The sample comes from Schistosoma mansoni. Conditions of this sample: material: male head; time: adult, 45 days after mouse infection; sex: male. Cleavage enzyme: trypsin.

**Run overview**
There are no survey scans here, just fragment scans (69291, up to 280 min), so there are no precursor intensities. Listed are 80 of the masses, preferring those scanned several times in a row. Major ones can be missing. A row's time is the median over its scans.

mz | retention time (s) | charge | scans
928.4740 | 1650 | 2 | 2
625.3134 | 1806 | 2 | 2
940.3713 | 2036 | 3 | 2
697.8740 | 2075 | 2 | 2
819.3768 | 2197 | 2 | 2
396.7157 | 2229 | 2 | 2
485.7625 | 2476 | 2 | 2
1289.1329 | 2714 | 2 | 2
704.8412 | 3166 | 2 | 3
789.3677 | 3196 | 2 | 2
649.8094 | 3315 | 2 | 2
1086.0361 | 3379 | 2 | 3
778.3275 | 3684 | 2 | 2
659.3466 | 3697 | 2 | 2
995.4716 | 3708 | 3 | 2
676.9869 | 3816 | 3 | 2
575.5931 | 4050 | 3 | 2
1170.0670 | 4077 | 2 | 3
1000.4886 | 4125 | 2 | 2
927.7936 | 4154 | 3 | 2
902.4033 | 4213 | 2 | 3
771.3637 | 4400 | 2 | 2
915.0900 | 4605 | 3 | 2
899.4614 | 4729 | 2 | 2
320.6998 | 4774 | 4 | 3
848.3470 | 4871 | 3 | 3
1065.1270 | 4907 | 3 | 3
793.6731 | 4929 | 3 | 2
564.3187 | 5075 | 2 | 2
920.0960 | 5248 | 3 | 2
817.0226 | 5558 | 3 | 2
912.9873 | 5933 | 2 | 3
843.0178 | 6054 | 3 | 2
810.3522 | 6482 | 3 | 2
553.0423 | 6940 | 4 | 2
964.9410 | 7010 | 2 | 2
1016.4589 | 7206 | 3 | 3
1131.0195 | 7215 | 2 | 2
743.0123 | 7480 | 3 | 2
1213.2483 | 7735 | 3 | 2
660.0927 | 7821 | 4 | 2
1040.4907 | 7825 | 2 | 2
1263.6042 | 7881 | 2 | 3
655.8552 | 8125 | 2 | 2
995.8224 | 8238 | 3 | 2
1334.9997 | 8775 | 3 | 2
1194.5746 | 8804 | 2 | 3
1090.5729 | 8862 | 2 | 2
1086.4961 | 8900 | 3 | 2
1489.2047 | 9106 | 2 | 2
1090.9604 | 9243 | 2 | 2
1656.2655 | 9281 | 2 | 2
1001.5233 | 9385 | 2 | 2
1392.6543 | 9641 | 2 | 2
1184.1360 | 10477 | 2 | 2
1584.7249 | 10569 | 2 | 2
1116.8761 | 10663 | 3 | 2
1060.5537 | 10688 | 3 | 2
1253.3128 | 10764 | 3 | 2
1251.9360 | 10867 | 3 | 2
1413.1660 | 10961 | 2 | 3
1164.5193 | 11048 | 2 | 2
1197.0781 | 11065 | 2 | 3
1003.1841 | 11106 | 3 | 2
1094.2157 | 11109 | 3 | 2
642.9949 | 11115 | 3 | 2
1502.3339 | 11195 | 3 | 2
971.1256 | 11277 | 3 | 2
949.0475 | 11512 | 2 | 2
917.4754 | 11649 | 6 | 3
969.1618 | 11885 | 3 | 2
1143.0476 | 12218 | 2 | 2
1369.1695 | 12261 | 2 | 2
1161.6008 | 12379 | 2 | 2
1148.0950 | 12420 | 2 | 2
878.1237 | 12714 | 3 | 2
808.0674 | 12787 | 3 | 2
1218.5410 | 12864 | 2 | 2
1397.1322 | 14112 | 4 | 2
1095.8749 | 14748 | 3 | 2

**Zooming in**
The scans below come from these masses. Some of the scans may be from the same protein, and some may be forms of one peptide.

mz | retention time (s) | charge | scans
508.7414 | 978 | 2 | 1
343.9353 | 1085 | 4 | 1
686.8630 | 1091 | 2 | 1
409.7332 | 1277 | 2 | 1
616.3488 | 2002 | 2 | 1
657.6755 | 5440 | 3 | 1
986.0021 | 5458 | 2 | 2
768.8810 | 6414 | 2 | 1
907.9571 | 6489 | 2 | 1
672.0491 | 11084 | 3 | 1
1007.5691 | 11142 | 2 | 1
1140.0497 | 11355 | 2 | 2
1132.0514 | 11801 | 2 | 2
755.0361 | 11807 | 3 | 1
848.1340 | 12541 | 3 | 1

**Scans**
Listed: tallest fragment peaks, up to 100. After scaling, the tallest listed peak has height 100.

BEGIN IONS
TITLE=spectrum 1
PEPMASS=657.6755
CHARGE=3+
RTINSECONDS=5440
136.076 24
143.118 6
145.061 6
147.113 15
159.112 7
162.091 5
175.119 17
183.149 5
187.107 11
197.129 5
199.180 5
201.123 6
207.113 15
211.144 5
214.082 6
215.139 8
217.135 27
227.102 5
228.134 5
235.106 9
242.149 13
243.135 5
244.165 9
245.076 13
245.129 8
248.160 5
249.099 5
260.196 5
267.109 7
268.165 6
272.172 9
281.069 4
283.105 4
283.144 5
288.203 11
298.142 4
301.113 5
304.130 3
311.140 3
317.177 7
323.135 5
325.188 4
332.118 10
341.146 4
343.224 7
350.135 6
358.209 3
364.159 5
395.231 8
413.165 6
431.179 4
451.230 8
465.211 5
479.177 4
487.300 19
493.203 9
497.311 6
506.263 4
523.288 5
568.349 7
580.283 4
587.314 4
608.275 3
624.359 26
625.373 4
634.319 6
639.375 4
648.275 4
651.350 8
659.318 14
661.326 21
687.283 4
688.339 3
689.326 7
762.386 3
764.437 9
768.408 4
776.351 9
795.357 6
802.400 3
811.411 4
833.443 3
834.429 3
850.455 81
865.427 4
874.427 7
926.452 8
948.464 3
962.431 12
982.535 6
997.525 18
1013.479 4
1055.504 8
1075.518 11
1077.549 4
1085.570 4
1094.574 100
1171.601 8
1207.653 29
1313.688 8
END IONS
Best hit: FSDEVSVIPFPEHPSKR (90%)
Marked peaks:
175.12 → y1
207.11 → a2
235.11 → b2
350.14 → b3
364.16 → internal-PEH
431.18 → internal-SDEV
479.18 → b4
487.30 → y4
624.36 → y5
850.46 → y7
997.53 → y8
1077.55 → y9-NH3
1094.57 → y9
1207.65 → y10

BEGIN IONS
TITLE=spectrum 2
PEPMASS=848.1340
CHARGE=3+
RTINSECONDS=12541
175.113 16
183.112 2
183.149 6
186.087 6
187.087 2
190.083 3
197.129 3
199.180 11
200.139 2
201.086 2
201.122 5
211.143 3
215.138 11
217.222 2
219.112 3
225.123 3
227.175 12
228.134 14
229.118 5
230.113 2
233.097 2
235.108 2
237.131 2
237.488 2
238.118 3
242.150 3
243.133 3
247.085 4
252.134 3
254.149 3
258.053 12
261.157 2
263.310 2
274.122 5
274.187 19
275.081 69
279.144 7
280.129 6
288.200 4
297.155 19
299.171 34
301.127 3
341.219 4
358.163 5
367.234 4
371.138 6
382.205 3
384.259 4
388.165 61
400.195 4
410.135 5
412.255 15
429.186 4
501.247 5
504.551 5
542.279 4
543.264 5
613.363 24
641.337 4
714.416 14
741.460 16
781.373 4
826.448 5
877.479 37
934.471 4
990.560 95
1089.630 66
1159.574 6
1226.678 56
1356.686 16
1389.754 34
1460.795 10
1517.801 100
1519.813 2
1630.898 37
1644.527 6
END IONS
Best hit: NC[Carbamidomethyl]LLLNAILGAYHVLYTPLEVR (99%)
Marked peaks:
183.15 → internal-PL-CO
186.09 → internal-NA
199.18 → internal-LL-CO
200.14 → internal-LN-CO
201.12 → internal-EV-CO
211.14 → internal-PL
215.14 → internal-LE-CO
225.12 → internal-LE-H2O
227.18 → internal-LL
228.13 → internal-LN
229.12 → internal-EV
235.11 → internal-AY
242.15 → internal-LGA
243.13 → internal-LE
247.09 → a2
258.05 → b2-NH3
274.12 → internal-C[Carbamidomethyl]L
274.19 → y2
275.08 → b2
299.17 → internal-LNA
301.13 → internal-YH
341.22 → internal-LLN
371.14 → b3-NH3
388.17 → b3
400.20 → internal-YHV
412.26 → internal-LLNA
429.19 → internal-GAYH
501.25 → b4
613.36 → y5
714.42 → y6
877.48 → y7
990.56 → y8
1089.63 → y9
1226.68 → y10
1389.75 → y11
1460.80 → y12
1517.80 → y13
1630.90 → y14

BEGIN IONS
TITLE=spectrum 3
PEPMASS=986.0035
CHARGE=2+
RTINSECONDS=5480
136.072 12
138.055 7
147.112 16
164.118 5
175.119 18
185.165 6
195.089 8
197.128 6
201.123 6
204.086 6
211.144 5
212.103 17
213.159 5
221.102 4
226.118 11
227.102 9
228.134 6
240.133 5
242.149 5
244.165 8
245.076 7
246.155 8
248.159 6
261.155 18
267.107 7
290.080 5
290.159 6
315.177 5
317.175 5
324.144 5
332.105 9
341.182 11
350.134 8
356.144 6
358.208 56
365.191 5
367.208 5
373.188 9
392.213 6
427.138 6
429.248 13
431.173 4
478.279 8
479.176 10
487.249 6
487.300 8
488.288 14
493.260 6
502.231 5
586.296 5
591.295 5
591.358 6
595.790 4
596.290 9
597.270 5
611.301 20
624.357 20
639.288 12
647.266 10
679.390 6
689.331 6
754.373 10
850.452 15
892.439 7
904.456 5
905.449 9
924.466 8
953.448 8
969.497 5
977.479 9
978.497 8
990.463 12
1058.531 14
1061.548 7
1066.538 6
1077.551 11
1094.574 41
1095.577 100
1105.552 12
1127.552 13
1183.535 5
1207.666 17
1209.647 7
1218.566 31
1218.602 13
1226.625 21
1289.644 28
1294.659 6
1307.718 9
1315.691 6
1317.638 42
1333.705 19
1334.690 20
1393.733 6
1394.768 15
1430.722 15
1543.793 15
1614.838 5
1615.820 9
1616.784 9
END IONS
Same neutral mass as scan 1, at another charge. Recurring here: scan 1's b3, b4, y1, y4, y5, y7, y9 and y10.
Best hit: FSDEVSVIPFPEHPSKR (99%)
Marked peaks:
175.12 → y1
350.13 → b3
479.18 → b4
487.30 → y4
624.36 → y5
647.27 → b6-H2O
850.45 → y7
977.48 → p-NH3(2+)
1077.55 → y9-NH3
1094.57 → y9
1207.67 → y10
1218.60 → b11

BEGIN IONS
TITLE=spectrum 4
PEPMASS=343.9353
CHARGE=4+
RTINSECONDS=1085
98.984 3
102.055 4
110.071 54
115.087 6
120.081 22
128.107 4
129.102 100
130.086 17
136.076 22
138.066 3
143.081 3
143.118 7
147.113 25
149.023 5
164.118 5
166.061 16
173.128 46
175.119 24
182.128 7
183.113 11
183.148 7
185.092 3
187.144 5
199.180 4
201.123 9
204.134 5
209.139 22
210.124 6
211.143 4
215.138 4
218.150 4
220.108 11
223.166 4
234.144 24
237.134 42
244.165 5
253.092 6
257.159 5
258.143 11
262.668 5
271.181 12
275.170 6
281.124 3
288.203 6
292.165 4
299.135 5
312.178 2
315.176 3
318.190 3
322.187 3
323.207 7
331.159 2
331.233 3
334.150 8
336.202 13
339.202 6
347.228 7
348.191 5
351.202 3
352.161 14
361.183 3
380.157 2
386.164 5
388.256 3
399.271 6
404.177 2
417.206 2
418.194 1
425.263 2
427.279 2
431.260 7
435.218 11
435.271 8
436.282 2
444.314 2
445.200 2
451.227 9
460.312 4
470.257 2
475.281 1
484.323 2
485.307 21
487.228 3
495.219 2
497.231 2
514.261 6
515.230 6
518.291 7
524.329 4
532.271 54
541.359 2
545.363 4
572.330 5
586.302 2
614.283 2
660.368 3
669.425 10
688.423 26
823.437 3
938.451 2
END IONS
Best hit: VVHVDYKPSNSK (95%)
Marked peaks:
110.07 → immonium H
129.10 → y1-H2O
130.09 → y1-NH3
136.08 → immonium Y
147.11 → y1
234.14 → y2
281.12 → internal-PSN-H2O
299.14 → internal-PSN
318.19 → b3-H2O
331.16 → y3-NH3
336.20 → b3
348.19 → y3
352.16 → internal-HVD
386.16 → internal-PSNS
417.21 → y4-H2O
418.19 → y4-NH3
435.22 → y4
435.27 → b4
451.23 → internal-VHVD
514.26 → y5-H2O
532.27 → y5
660.37 → y6
823.44 → y7
938.45 → y8

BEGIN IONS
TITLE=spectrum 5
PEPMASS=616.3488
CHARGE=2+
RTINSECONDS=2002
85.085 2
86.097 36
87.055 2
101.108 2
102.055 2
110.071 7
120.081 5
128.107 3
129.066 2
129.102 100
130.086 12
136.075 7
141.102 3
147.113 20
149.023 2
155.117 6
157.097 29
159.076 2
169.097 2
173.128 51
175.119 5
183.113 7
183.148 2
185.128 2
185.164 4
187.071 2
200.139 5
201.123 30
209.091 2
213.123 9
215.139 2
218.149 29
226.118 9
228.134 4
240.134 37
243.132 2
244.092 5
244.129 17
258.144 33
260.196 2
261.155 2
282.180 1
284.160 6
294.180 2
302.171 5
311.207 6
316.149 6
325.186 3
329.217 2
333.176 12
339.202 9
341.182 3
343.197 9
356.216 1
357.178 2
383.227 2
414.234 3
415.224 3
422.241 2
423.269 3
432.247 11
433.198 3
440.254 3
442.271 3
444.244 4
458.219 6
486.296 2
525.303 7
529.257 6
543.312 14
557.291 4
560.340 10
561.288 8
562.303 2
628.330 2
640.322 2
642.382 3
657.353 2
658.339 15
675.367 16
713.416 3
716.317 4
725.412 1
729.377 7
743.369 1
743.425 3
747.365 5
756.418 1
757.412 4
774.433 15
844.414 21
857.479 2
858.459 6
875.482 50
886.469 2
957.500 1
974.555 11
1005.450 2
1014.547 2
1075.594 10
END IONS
Best hit: GVTVTVDKVDAK (99%)
Marked peaks:
101.11 → immonium K
129.10 → a2
130.09 → y1-NH3
147.11 → y1
157.10 → b2
159.08 → internal-DA-CO
187.07 → internal-DA
200.14 → y2-H2O
201.12 → y2-NH3
218.15 → y2
240.13 → b3-H2O
244.13 → internal-DK
258.14 → b3
284.16 → internal-TVT-H2O
302.17 → internal-TVT
316.15 → y3-NH3
333.18 → y3
339.20 → b4-H2O
343.20 → internal-VDK
414.23 → y4-H2O
432.25 → y4
440.25 → b5-H2O
444.24 → internal-TVDK
543.31 → y5-NH3
560.34 → y5
657.35 → y6-H2O
658.34 → y6-NH3
675.37 → y6
756.42 → y7-H2O
757.41 → y7-NH3
774.43 → y7
857.48 → y8-H2O
858.46 → y8-NH3
875.48 → y8
974.56 → y9
1014.55 → b10
1075.59 → y10
Likely also present: INEYKDQLPADEREK (3+), giving b2 228.13, b3 357.18, y6 747.37, y7 844.41, y8 957.50

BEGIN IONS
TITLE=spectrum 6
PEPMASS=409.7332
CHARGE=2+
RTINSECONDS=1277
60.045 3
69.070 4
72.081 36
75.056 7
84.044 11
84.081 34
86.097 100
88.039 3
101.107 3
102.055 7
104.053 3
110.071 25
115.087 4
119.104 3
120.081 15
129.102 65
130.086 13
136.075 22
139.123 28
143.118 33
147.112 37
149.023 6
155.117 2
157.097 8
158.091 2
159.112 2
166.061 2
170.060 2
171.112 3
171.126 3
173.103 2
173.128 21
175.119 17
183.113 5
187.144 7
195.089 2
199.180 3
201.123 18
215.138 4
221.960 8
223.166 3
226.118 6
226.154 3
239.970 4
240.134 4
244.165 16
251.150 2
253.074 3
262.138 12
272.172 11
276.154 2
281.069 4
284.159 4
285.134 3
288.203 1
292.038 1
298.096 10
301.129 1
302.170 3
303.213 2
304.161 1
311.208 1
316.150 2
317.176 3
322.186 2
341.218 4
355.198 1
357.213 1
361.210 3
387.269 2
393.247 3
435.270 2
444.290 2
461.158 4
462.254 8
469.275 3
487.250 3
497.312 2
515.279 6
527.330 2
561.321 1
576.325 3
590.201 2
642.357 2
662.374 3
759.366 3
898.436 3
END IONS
Against scan 5, this peptide measures about 413.23 Da lighter. The peaks in common include that scan's b2 and y1. Shifted by that mass: scan 5's y6 to 262.14 (y2 here), y7 to 361.21 (y3 here), y8 to 462.25 (y4 here), y9 to 561.32 (y5 here), y10 to 662.37 (y6 here).
Best hit: GVTVTVDK (99%)
Marked peaks:
72.08 → immonium V
84.08 → immonium K-NH3
88.04 → immonium D
101.11 → immonium K
129.10 → a2
130.09 → y1-NH3
147.11 → y1
157.10 → b2
240.13 → b3-H2O
262.14 → y2
284.16 → internal-TVT-H2O
302.17 → internal-TVT
316.15 → internal-TVD
357.21 → b4
361.21 → y3
462.25 → y4
561.32 → y5
662.37 → y6

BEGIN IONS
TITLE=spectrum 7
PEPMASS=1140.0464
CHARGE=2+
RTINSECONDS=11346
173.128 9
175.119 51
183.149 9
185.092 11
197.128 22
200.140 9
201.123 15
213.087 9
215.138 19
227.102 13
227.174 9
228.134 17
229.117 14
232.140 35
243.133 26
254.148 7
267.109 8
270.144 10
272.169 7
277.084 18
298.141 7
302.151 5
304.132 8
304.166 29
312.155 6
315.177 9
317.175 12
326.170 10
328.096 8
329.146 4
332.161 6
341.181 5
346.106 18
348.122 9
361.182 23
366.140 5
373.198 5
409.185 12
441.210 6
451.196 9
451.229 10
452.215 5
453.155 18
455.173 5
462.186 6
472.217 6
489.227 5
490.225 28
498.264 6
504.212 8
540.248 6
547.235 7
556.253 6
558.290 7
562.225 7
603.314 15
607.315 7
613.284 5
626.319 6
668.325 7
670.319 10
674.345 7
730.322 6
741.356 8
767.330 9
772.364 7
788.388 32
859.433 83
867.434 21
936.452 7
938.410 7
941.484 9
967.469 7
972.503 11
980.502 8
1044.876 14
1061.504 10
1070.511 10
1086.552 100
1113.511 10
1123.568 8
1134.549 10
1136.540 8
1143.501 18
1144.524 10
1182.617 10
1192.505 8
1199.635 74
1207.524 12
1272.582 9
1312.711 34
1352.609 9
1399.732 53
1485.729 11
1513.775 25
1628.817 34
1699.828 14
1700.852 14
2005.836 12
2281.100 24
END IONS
Best hit: FGVM[Oxidation]EADNSLLNIANAIEEGR (99%)
Marked peaks:
173.13 → internal-SL-CO
175.12 → y1
200.14 → internal-LN-CO
201.12 → internal-SL
215.14 → internal-IE-CO
227.17 → internal-LL
228.13 → internal-LN
232.14 → y2
243.13 → internal-IE
277.08 → internal-M[Oxidation]E
304.13 → internal-GVM[Oxidation]
304.17 → b3
348.12 → internal-M[Oxidation]EA
361.18 → y3
451.20 → b4
472.22 → y4-H2O
490.23 → y4
562.23 → b5-H2O
603.31 → y5
674.35 → y6
788.39 → y7
859.43 → y8
972.50 → y9
1086.55 → y10
1182.62 → y11-NH3
1199.64 → y11
1312.71 → y12
1399.73 → y13
1513.78 → y14
1628.82 → y15
1699.83 → y16

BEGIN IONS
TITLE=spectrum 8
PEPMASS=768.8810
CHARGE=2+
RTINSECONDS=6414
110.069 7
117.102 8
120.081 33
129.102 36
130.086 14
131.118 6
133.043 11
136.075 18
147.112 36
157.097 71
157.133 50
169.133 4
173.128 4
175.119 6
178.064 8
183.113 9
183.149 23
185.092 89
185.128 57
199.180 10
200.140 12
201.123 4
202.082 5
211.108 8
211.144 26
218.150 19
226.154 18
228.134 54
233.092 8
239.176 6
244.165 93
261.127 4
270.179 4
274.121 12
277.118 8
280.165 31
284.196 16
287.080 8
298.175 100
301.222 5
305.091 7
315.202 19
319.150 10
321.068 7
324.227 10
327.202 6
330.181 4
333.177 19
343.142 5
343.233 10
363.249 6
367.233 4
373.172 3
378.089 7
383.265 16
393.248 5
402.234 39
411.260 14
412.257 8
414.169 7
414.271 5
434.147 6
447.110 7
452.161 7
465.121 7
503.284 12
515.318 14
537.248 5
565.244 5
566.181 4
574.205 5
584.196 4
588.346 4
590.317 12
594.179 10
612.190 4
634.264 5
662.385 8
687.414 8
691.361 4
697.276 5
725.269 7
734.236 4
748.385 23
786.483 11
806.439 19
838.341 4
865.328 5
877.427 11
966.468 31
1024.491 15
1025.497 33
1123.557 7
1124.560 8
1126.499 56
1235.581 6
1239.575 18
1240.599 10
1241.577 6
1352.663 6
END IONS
Best hit: SPLLC[Carbamidomethyl]C[Carbamidomethyl]GSFISAPK (99%)
Marked peaks:
120.08 → immonium F
129.10 → y1-H2O
130.09 → y1-NH3
133.04 → immonium C(cam)
147.11 → y1
157.10 → a2
173.13 → internal-IS-CO
183.11 → internal-IS-H2O
183.15 → internal-PL-CO
185.09 → b2
201.12 → internal-IS
211.14 → internal-PL
226.15 → y2-H2O
244.17 → y2
270.18 → a3
274.12 → internal-LC[Carbamidomethyl]
280.17 → b3-H2O
287.08 → internal-C[Carbamidomethyl]GS-H2O
298.18 → b3
305.09 → internal-C[Carbamidomethyl]GS
315.20 → y3
321.07 → internal-C[Carbamidomethyl]C[Carbamidomethyl]
324.23 → internal-PLL
378.09 → internal-C[Carbamidomethyl]C[Carbamidomethyl]G
383.27 → a4
393.25 → b4-H2O
402.23 → y4
411.26 → b4
452.16 → internal-C[Carbamidomethyl]GSF
465.12 → internal-C[Carbamidomethyl]C[Carbamidomethyl]GS
515.32 → y5
662.39 → y6
806.44 → y8
966.47 → y9
1126.50 → y10
1239.58 → y11
1352.66 → y12

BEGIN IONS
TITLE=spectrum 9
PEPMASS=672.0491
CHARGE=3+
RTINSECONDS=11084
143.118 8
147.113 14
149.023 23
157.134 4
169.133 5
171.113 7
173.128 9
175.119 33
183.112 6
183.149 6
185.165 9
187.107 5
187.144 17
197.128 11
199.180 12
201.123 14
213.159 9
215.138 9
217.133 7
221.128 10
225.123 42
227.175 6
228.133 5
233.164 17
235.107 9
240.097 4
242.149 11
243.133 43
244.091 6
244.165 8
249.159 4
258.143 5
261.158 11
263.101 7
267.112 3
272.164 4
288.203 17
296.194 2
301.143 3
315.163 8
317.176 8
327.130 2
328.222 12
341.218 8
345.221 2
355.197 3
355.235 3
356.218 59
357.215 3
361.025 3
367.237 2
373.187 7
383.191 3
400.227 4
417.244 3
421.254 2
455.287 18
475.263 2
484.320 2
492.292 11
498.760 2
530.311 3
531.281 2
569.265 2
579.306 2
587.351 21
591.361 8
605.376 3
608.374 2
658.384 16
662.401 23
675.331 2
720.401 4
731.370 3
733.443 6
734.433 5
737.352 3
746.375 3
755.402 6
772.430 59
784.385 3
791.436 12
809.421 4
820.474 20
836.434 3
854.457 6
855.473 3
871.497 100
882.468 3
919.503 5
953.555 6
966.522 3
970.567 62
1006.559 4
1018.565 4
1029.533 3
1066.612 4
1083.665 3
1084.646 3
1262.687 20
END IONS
Best hit: TIGLLQPDGISVSAGLAFVR (99%)
Marked peaks:
175.12 → y1
187.14 → a2
197.13 → b2-H2O
215.14 → b2
244.17 → a3
272.16 → b3
367.24 → b4-H2O
421.25 → y3
475.26 → y4-NH3
492.29 → y4
605.38 → y5
608.37 → b6-H2O
662.40 → y6
733.44 → y7
820.47 → y8
1006.56 → y10

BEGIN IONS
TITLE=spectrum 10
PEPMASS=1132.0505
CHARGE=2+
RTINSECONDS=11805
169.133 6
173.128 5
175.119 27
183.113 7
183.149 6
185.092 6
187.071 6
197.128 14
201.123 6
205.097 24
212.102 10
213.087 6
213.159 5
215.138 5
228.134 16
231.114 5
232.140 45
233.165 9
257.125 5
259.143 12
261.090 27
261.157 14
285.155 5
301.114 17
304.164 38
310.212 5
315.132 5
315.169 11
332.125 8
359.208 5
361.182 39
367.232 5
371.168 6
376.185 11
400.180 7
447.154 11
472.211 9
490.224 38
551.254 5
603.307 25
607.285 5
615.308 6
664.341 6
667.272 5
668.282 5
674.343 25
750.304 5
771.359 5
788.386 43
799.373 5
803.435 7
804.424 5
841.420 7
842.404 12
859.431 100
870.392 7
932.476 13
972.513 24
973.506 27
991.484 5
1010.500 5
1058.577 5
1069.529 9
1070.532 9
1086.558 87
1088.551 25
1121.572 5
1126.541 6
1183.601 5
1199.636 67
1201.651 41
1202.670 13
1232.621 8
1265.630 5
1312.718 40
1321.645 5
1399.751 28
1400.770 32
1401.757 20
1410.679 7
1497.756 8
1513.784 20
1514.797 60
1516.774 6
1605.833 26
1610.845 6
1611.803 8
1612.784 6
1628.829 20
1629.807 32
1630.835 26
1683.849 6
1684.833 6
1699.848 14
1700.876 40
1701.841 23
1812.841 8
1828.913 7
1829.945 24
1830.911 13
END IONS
Relative to scan 7, the neutral mass is about 15.99 Da lighter. The peaks in common include that scan's y9, y10, y11, y12, y13, y14, y15 and y16.
Best hit: FGVMEADNSLLNIANAIEEGR (99%)
Marked peaks:
173.13 → internal-SL-CO
175.12 → y1
183.11 → internal-SL-H2O
187.07 → internal-AD
201.12 → internal-SL
205.10 → b2
228.13 → internal-LN
231.11 → internal-VM
232.14 → y2
257.13 → internal-ANA
261.09 → internal-ME
301.11 → internal-ADN
304.16 → b3
332.13 → internal-MEA
361.18 → y3
447.15 → internal-MEAD
472.21 → y4-H2O
490.22 → y4
603.31 → y5
674.34 → y6
750.30 → b7
771.36 → y7-NH3
788.39 → y7
841.42 → y8-H2O
842.40 → y8-NH3
859.43 → y8
972.51 → y9
1069.53 → y10-NH3
1070.53 → y10-NH3 M+1
1086.56 → y10
1199.64 → y11
1312.72 → y12
1399.75 → y13
1513.78 → y14
1611.80 → y15-NH3
1628.83 → y15
1699.85 → y16
1828.91 → y17

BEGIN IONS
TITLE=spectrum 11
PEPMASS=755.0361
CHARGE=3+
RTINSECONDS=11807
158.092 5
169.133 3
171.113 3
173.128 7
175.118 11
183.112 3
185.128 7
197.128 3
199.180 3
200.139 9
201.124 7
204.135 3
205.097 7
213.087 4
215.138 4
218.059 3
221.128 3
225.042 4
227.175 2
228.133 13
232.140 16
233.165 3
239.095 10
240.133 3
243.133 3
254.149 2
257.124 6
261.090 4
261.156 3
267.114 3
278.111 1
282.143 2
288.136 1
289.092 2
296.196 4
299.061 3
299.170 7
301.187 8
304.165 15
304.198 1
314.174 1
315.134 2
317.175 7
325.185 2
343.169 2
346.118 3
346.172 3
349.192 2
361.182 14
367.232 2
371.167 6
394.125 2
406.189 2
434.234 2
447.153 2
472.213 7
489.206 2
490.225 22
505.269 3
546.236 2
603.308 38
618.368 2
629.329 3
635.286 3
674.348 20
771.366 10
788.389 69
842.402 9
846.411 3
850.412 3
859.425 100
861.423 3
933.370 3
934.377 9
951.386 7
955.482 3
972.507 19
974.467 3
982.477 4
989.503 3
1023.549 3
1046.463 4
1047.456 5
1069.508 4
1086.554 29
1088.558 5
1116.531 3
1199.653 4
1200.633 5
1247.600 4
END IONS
The same neutral mass as scan 10, in a different charge state and at about the same time. Recurring here: that scan's y3, y4, y5, y6, y7, y8, y9 and y10.
Best hit: FGVMEADNSLLNIANAIEEGR (99%)
Marked peaks:
158.09 → y1-NH3
173.13 → internal-SL-CO
175.12 → y1
183.11 → internal-SL-H2O
185.13 → internal-IA
199.18 → internal-LL-CO
200.14 → internal-LN-CO
201.12 → internal-SL
205.10 → b2
215.14 → internal-IE-CO
227.18 → internal-LL
228.13 → internal-LN
232.14 → y2
243.13 → internal-IE
257.12 → internal-ANA
261.09 → internal-ME
288.14 → internal-GVM
299.17 → internal-NIA
304.17 → b3
343.17 → y3-H2O
361.18 → y3
447.15 → internal-MEAD
472.21 → y4-H2O
490.23 → y4
546.24 → b5-H2O
603.31 → y5
635.29 → b6
674.35 → y6
771.37 → y7-NH3
788.39 → y7
842.40 → y8-NH3
859.43 → y8
933.37 → b9-H2O
951.39 → b9
955.48 → y9-NH3
972.51 → y9
1046.46 → b10-H2O
1086.55 → y10

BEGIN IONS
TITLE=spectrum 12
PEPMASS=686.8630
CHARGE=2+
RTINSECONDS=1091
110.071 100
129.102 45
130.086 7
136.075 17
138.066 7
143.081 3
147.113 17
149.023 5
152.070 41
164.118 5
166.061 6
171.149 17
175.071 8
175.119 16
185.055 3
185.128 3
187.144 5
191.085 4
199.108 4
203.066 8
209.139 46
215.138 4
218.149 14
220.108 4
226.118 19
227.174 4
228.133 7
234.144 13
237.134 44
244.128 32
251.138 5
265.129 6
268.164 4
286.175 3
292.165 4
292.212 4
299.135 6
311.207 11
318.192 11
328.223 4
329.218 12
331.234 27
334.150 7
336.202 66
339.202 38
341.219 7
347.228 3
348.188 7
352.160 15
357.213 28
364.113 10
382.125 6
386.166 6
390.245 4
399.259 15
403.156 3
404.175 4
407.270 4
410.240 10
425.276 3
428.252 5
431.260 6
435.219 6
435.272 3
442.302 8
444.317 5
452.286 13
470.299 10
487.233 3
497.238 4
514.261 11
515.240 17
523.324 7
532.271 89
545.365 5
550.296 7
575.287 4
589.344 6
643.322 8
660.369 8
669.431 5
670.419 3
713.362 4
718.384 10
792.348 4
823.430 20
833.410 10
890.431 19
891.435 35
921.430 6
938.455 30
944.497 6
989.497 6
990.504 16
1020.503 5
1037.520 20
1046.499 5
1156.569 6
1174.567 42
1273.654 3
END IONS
Same neutral mass as scan 4, at another charge and at about the same time. Recurring here: that scan's y1, y2, y3, y4, y5, y6, y7 and y8.
Best hit: VVHVDYKPSNSK (99%)
Marked peaks:
110.07 → immonium H
129.10 → y1-H2O
130.09 → y1-NH3
136.08 → immonium Y
147.11 → y1
171.15 → a2
209.14 → internal-VH-CO
234.14 → y2
237.13 → internal-VH
292.17 → internal-YK
299.14 → internal-PSN
318.19 → b3-H2O
336.20 → b3
348.19 → y3
352.16 → internal-HVD
386.17 → internal-PSNS
435.22 → y4
435.27 → b4
514.26 → y5-H2O
532.27 → y5
550.30 → b5
660.37 → y6
713.36 → b6
823.43 → y7
921.43 → y8-NH3
938.46 → y8
1020.50 → y9-NH3
1037.52 → y9
1156.57 → y10-H2O
1273.65 → y11

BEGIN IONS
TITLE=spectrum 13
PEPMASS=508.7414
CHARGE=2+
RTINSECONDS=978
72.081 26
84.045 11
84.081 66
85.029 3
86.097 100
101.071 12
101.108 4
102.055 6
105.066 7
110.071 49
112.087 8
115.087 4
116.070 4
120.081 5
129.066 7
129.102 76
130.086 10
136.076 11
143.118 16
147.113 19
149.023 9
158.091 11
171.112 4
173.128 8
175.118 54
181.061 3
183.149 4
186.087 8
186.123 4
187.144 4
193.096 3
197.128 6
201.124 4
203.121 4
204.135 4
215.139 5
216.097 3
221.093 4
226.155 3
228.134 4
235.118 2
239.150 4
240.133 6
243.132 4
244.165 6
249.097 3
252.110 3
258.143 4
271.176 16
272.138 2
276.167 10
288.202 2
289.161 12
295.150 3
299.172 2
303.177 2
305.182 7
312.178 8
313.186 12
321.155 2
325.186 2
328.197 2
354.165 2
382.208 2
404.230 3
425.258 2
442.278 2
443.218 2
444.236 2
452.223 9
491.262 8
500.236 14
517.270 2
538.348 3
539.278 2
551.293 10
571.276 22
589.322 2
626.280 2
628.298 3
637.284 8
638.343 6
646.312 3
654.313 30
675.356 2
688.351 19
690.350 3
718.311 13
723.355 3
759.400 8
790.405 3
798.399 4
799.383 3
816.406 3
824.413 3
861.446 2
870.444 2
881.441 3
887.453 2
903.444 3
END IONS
Best hit: AGGIM[Oxidation]AGMHR (99%)
Marked peaks:
86.10 → immonium L/I
101.07 → a2
110.07 → immonium H
112.09 → immonium R-NH3
129.07 → b2
158.09 → a3
175.12 → y1
186.09 → b3
228.13 → internal-GGI
271.18 → a4
295.15 → y2-NH3
299.17 → b4
312.18 → y2
382.21 → b5-CH4SO
443.22 → y3
500.24 → y4
571.28 → y5
654.31 → y6-CH4SO
718.31 → y6
824.41 → y8-CH4SO
881.44 → y9-CH4SO

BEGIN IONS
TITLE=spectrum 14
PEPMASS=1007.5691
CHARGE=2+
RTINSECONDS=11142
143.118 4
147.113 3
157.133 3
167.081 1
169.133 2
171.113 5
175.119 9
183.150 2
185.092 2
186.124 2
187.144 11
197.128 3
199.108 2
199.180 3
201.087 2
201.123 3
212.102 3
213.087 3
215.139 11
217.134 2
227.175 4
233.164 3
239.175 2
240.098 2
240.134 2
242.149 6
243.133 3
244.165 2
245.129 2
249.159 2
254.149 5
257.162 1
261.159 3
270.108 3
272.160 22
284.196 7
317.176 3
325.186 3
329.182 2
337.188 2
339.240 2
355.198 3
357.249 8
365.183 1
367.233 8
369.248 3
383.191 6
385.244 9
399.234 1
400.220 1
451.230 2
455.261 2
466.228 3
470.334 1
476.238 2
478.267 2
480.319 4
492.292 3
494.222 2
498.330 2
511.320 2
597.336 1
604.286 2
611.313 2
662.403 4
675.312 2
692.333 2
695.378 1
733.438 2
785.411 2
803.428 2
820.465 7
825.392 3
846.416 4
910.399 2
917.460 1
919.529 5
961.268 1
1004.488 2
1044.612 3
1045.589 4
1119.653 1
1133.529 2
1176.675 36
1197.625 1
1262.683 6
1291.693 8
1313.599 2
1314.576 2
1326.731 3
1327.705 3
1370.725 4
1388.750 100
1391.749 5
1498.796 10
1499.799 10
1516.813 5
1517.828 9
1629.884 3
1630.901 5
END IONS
Same neutral mass as scan 9, at another charge. The peaks in common include scan 9's b2, b3, y1, y4, y6, y7 and y8.
Best hit: TIGLLQPDGISVSAGLAFVR (99%)
Marked peaks:
143.12 → internal-IG-CO
171.11 → internal-IG
175.12 → y1
185.09 → internal-PD-CO
187.14 → a2
197.13 → b2-H2O
199.18 → internal-LL-CO
201.12 → internal-IS
213.09 → internal-PD
215.14 → b2
227.18 → internal-LL
242.15 → internal-LQ
244.17 → a3
254.15 → b3-H2O
257.16 → y2-NH3
270.11 → internal-PDG
272.16 → b3
284.20 → internal-IGL
329.18 → internal-SAGL
357.25 → a4
367.23 → b4-H2O
383.19 → internal-PDGI
385.24 → b4
470.33 → a5
480.32 → b5-H2O
492.29 → y4
498.33 → b5
662.40 → y6
733.44 → y7
820.47 → y8
919.53 → y9
1119.65 → y11
1176.68 → y12
1291.69 → y13
1388.75 → y14
1391.75 → b15-H2O
1498.80 → y15-H2O
1499.80 → y15-NH3
1516.81 → y15
1517.83 → y15 M+1
1629.88 → y16
1630.90 → y16 M+1

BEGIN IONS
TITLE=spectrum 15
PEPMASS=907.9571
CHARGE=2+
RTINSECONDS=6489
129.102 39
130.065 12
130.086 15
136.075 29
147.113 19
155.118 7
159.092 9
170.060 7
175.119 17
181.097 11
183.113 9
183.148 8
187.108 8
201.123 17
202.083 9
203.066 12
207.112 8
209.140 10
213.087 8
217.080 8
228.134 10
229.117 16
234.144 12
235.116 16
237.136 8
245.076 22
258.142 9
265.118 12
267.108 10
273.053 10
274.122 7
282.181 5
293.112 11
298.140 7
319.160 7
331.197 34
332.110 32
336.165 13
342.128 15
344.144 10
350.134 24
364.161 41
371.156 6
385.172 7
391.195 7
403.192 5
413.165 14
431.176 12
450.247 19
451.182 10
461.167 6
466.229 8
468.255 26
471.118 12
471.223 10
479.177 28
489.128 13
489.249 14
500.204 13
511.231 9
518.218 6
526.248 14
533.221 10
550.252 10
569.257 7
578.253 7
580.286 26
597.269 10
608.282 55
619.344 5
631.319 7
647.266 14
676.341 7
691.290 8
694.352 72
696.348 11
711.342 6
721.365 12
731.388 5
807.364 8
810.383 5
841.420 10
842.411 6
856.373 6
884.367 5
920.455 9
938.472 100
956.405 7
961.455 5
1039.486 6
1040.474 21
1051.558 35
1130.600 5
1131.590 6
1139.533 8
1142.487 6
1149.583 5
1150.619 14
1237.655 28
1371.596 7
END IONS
Relative to scan 3, the neutral mass is about 156.09 Da lighter. The peaks in common include scan 3's b3 and b4. Shifted by that mass: scan 3's y5 to 468.26 (y4 here), y7 to 694.35 (y6 here), y9 to 938.47 (y8 here), y10 to 1051.56 (y9 here).
Best hit: FSDEVSVIPFPEHPSK (90%)
Marked peaks:
129.10 → y1-H2O
130.09 → y1-NH3
147.11 → y1
207.11 → a2
234.14 → y2
331.20 → y3
332.11 → internal-SDE
344.14 → internal-DEV
350.13 → b3
364.16 → internal-PEH
431.18 → internal-SDEV
450.25 → y4-H2O
451.18 → a4
461.17 → b4-H2O
468.26 → y4
471.22 → internal-PFPE
479.18 → b4
511.23 → internal-FPEH
608.28 → internal-PFPEH
647.27 → b6-H2O
676.34 → y6-H2O
694.35 → y6
841.42 → y7
920.46 → y8-H2O
938.47 → y8
1051.56 → y9
1150.62 → y10
1237.66 → y11

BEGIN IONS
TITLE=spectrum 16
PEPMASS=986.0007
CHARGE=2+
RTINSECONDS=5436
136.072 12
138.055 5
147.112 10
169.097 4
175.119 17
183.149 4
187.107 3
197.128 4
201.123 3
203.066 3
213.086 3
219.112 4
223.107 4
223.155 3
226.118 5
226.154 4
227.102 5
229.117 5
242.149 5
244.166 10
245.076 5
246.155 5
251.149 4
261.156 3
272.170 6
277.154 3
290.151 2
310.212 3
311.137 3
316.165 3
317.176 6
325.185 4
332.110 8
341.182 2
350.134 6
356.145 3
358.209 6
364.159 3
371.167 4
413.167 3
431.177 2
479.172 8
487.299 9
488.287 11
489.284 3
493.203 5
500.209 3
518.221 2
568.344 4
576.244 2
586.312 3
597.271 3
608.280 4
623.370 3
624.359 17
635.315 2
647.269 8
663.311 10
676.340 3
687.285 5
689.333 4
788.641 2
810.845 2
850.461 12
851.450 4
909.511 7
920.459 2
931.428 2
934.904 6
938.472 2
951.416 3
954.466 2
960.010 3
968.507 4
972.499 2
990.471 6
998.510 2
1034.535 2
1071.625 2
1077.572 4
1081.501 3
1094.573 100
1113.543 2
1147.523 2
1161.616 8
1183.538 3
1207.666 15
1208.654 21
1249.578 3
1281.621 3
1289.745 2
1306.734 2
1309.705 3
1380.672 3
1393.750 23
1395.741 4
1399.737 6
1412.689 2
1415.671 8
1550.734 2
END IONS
Same precursor as scan 3. Shared peaks include scan 3's b3, b4, y1, y4, y5, y7, y9 and y10.
Best hit: FSDEVSVIPFPEHPSKR (99%)
Marked peaks:
175.12 → y1
310.21 → internal-VIP
332.11 → internal-SDE
350.13 → b3
364.16 → internal-PEH
431.18 → internal-SDEV
479.17 → b4
487.30 → y4
608.28 → internal-PFPEH
624.36 → y5
647.27 → b6-H2O
676.34 → internal-PEHPSK
850.46 → y7
1094.57 → y9
1207.67 → y10
1306.73 → y11
1393.75 → y12

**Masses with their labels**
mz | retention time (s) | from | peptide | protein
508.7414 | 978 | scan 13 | AGGIM[Oxidation]AGMHR | Leucine aminopeptidase (M17 family) (A0A3Q0KDV4)
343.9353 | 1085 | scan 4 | VVHVDYKPSNSK | Leucine aminopeptidase (M17 family) (A0A3Q0KDV4)
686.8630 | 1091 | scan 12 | VVHVDYKPSNSK | Leucine aminopeptidase (M17 family) (A0A3Q0KDV4)
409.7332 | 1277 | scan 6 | GVTVTVDK | Leucine aminopeptidase (M17 family) (A0A3Q0KDV4)
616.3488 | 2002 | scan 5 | GVTVTVDKVDAK | Leucine aminopeptidase (M17 family) (A0A3Q0KDV4)
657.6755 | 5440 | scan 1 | FSDEVSVIPFPEHPSKR | Leucine aminopeptidase (M17 family) (A0A3Q0KDV4)
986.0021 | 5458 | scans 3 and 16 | FSDEVSVIPFPEHPSKR | Leucine aminopeptidase (M17 family) (A0A3Q0KDV4)
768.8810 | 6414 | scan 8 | SPLLC[Carbamidomethyl]C[Carbamidomethyl]GSFISAPK | Leucine aminopeptidase (M17 family) (A0A3Q0KDV4)
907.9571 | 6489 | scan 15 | FSDEVSVIPFPEHPSK | Leucine aminopeptidase (M17 family) (A0A3Q0KDV4)
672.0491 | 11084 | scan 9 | TIGLLQPDGISVSAGLAFVR | Leucine aminopeptidase (M17 family) (A0A3Q0KDV4)
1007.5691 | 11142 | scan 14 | TIGLLQPDGISVSAGLAFVR | Leucine aminopeptidase (M17 family) (A0A3Q0KDV4)
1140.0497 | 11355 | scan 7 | FGVM[Oxidation]EADNSLLNIANAIEEGR | Leucine aminopeptidase (M17 family) (A0A3Q0KDV4)
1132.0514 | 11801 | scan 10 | FGVMEADNSLLNIANAIEEGR | Leucine aminopeptidase (M17 family) (A0A3Q0KDV4)
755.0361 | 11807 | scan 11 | FGVMEADNSLLNIANAIEEGR | Leucine aminopeptidase (M17 family) (A0A3Q0KDV4)
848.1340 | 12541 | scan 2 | NC[Carbamidomethyl]LLLNAILGAYHVLYTPLEVR | Leucine aminopeptidase (M17 family) (A0A3Q0KDV4)

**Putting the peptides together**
- Scans 1, 2, 3, 4, 5, 6, 7, 8, 9, 10, 11, 12, 13, 14, 15 and 16: 10 peptides of Leucine aminopeptidase (M17 family) (A0A3Q0KDV4). These scans cover residues 54-70, 107-120, 128-149, 162-182, 214-225, 247-258, 282-291 and 305-324 of its 523 residues.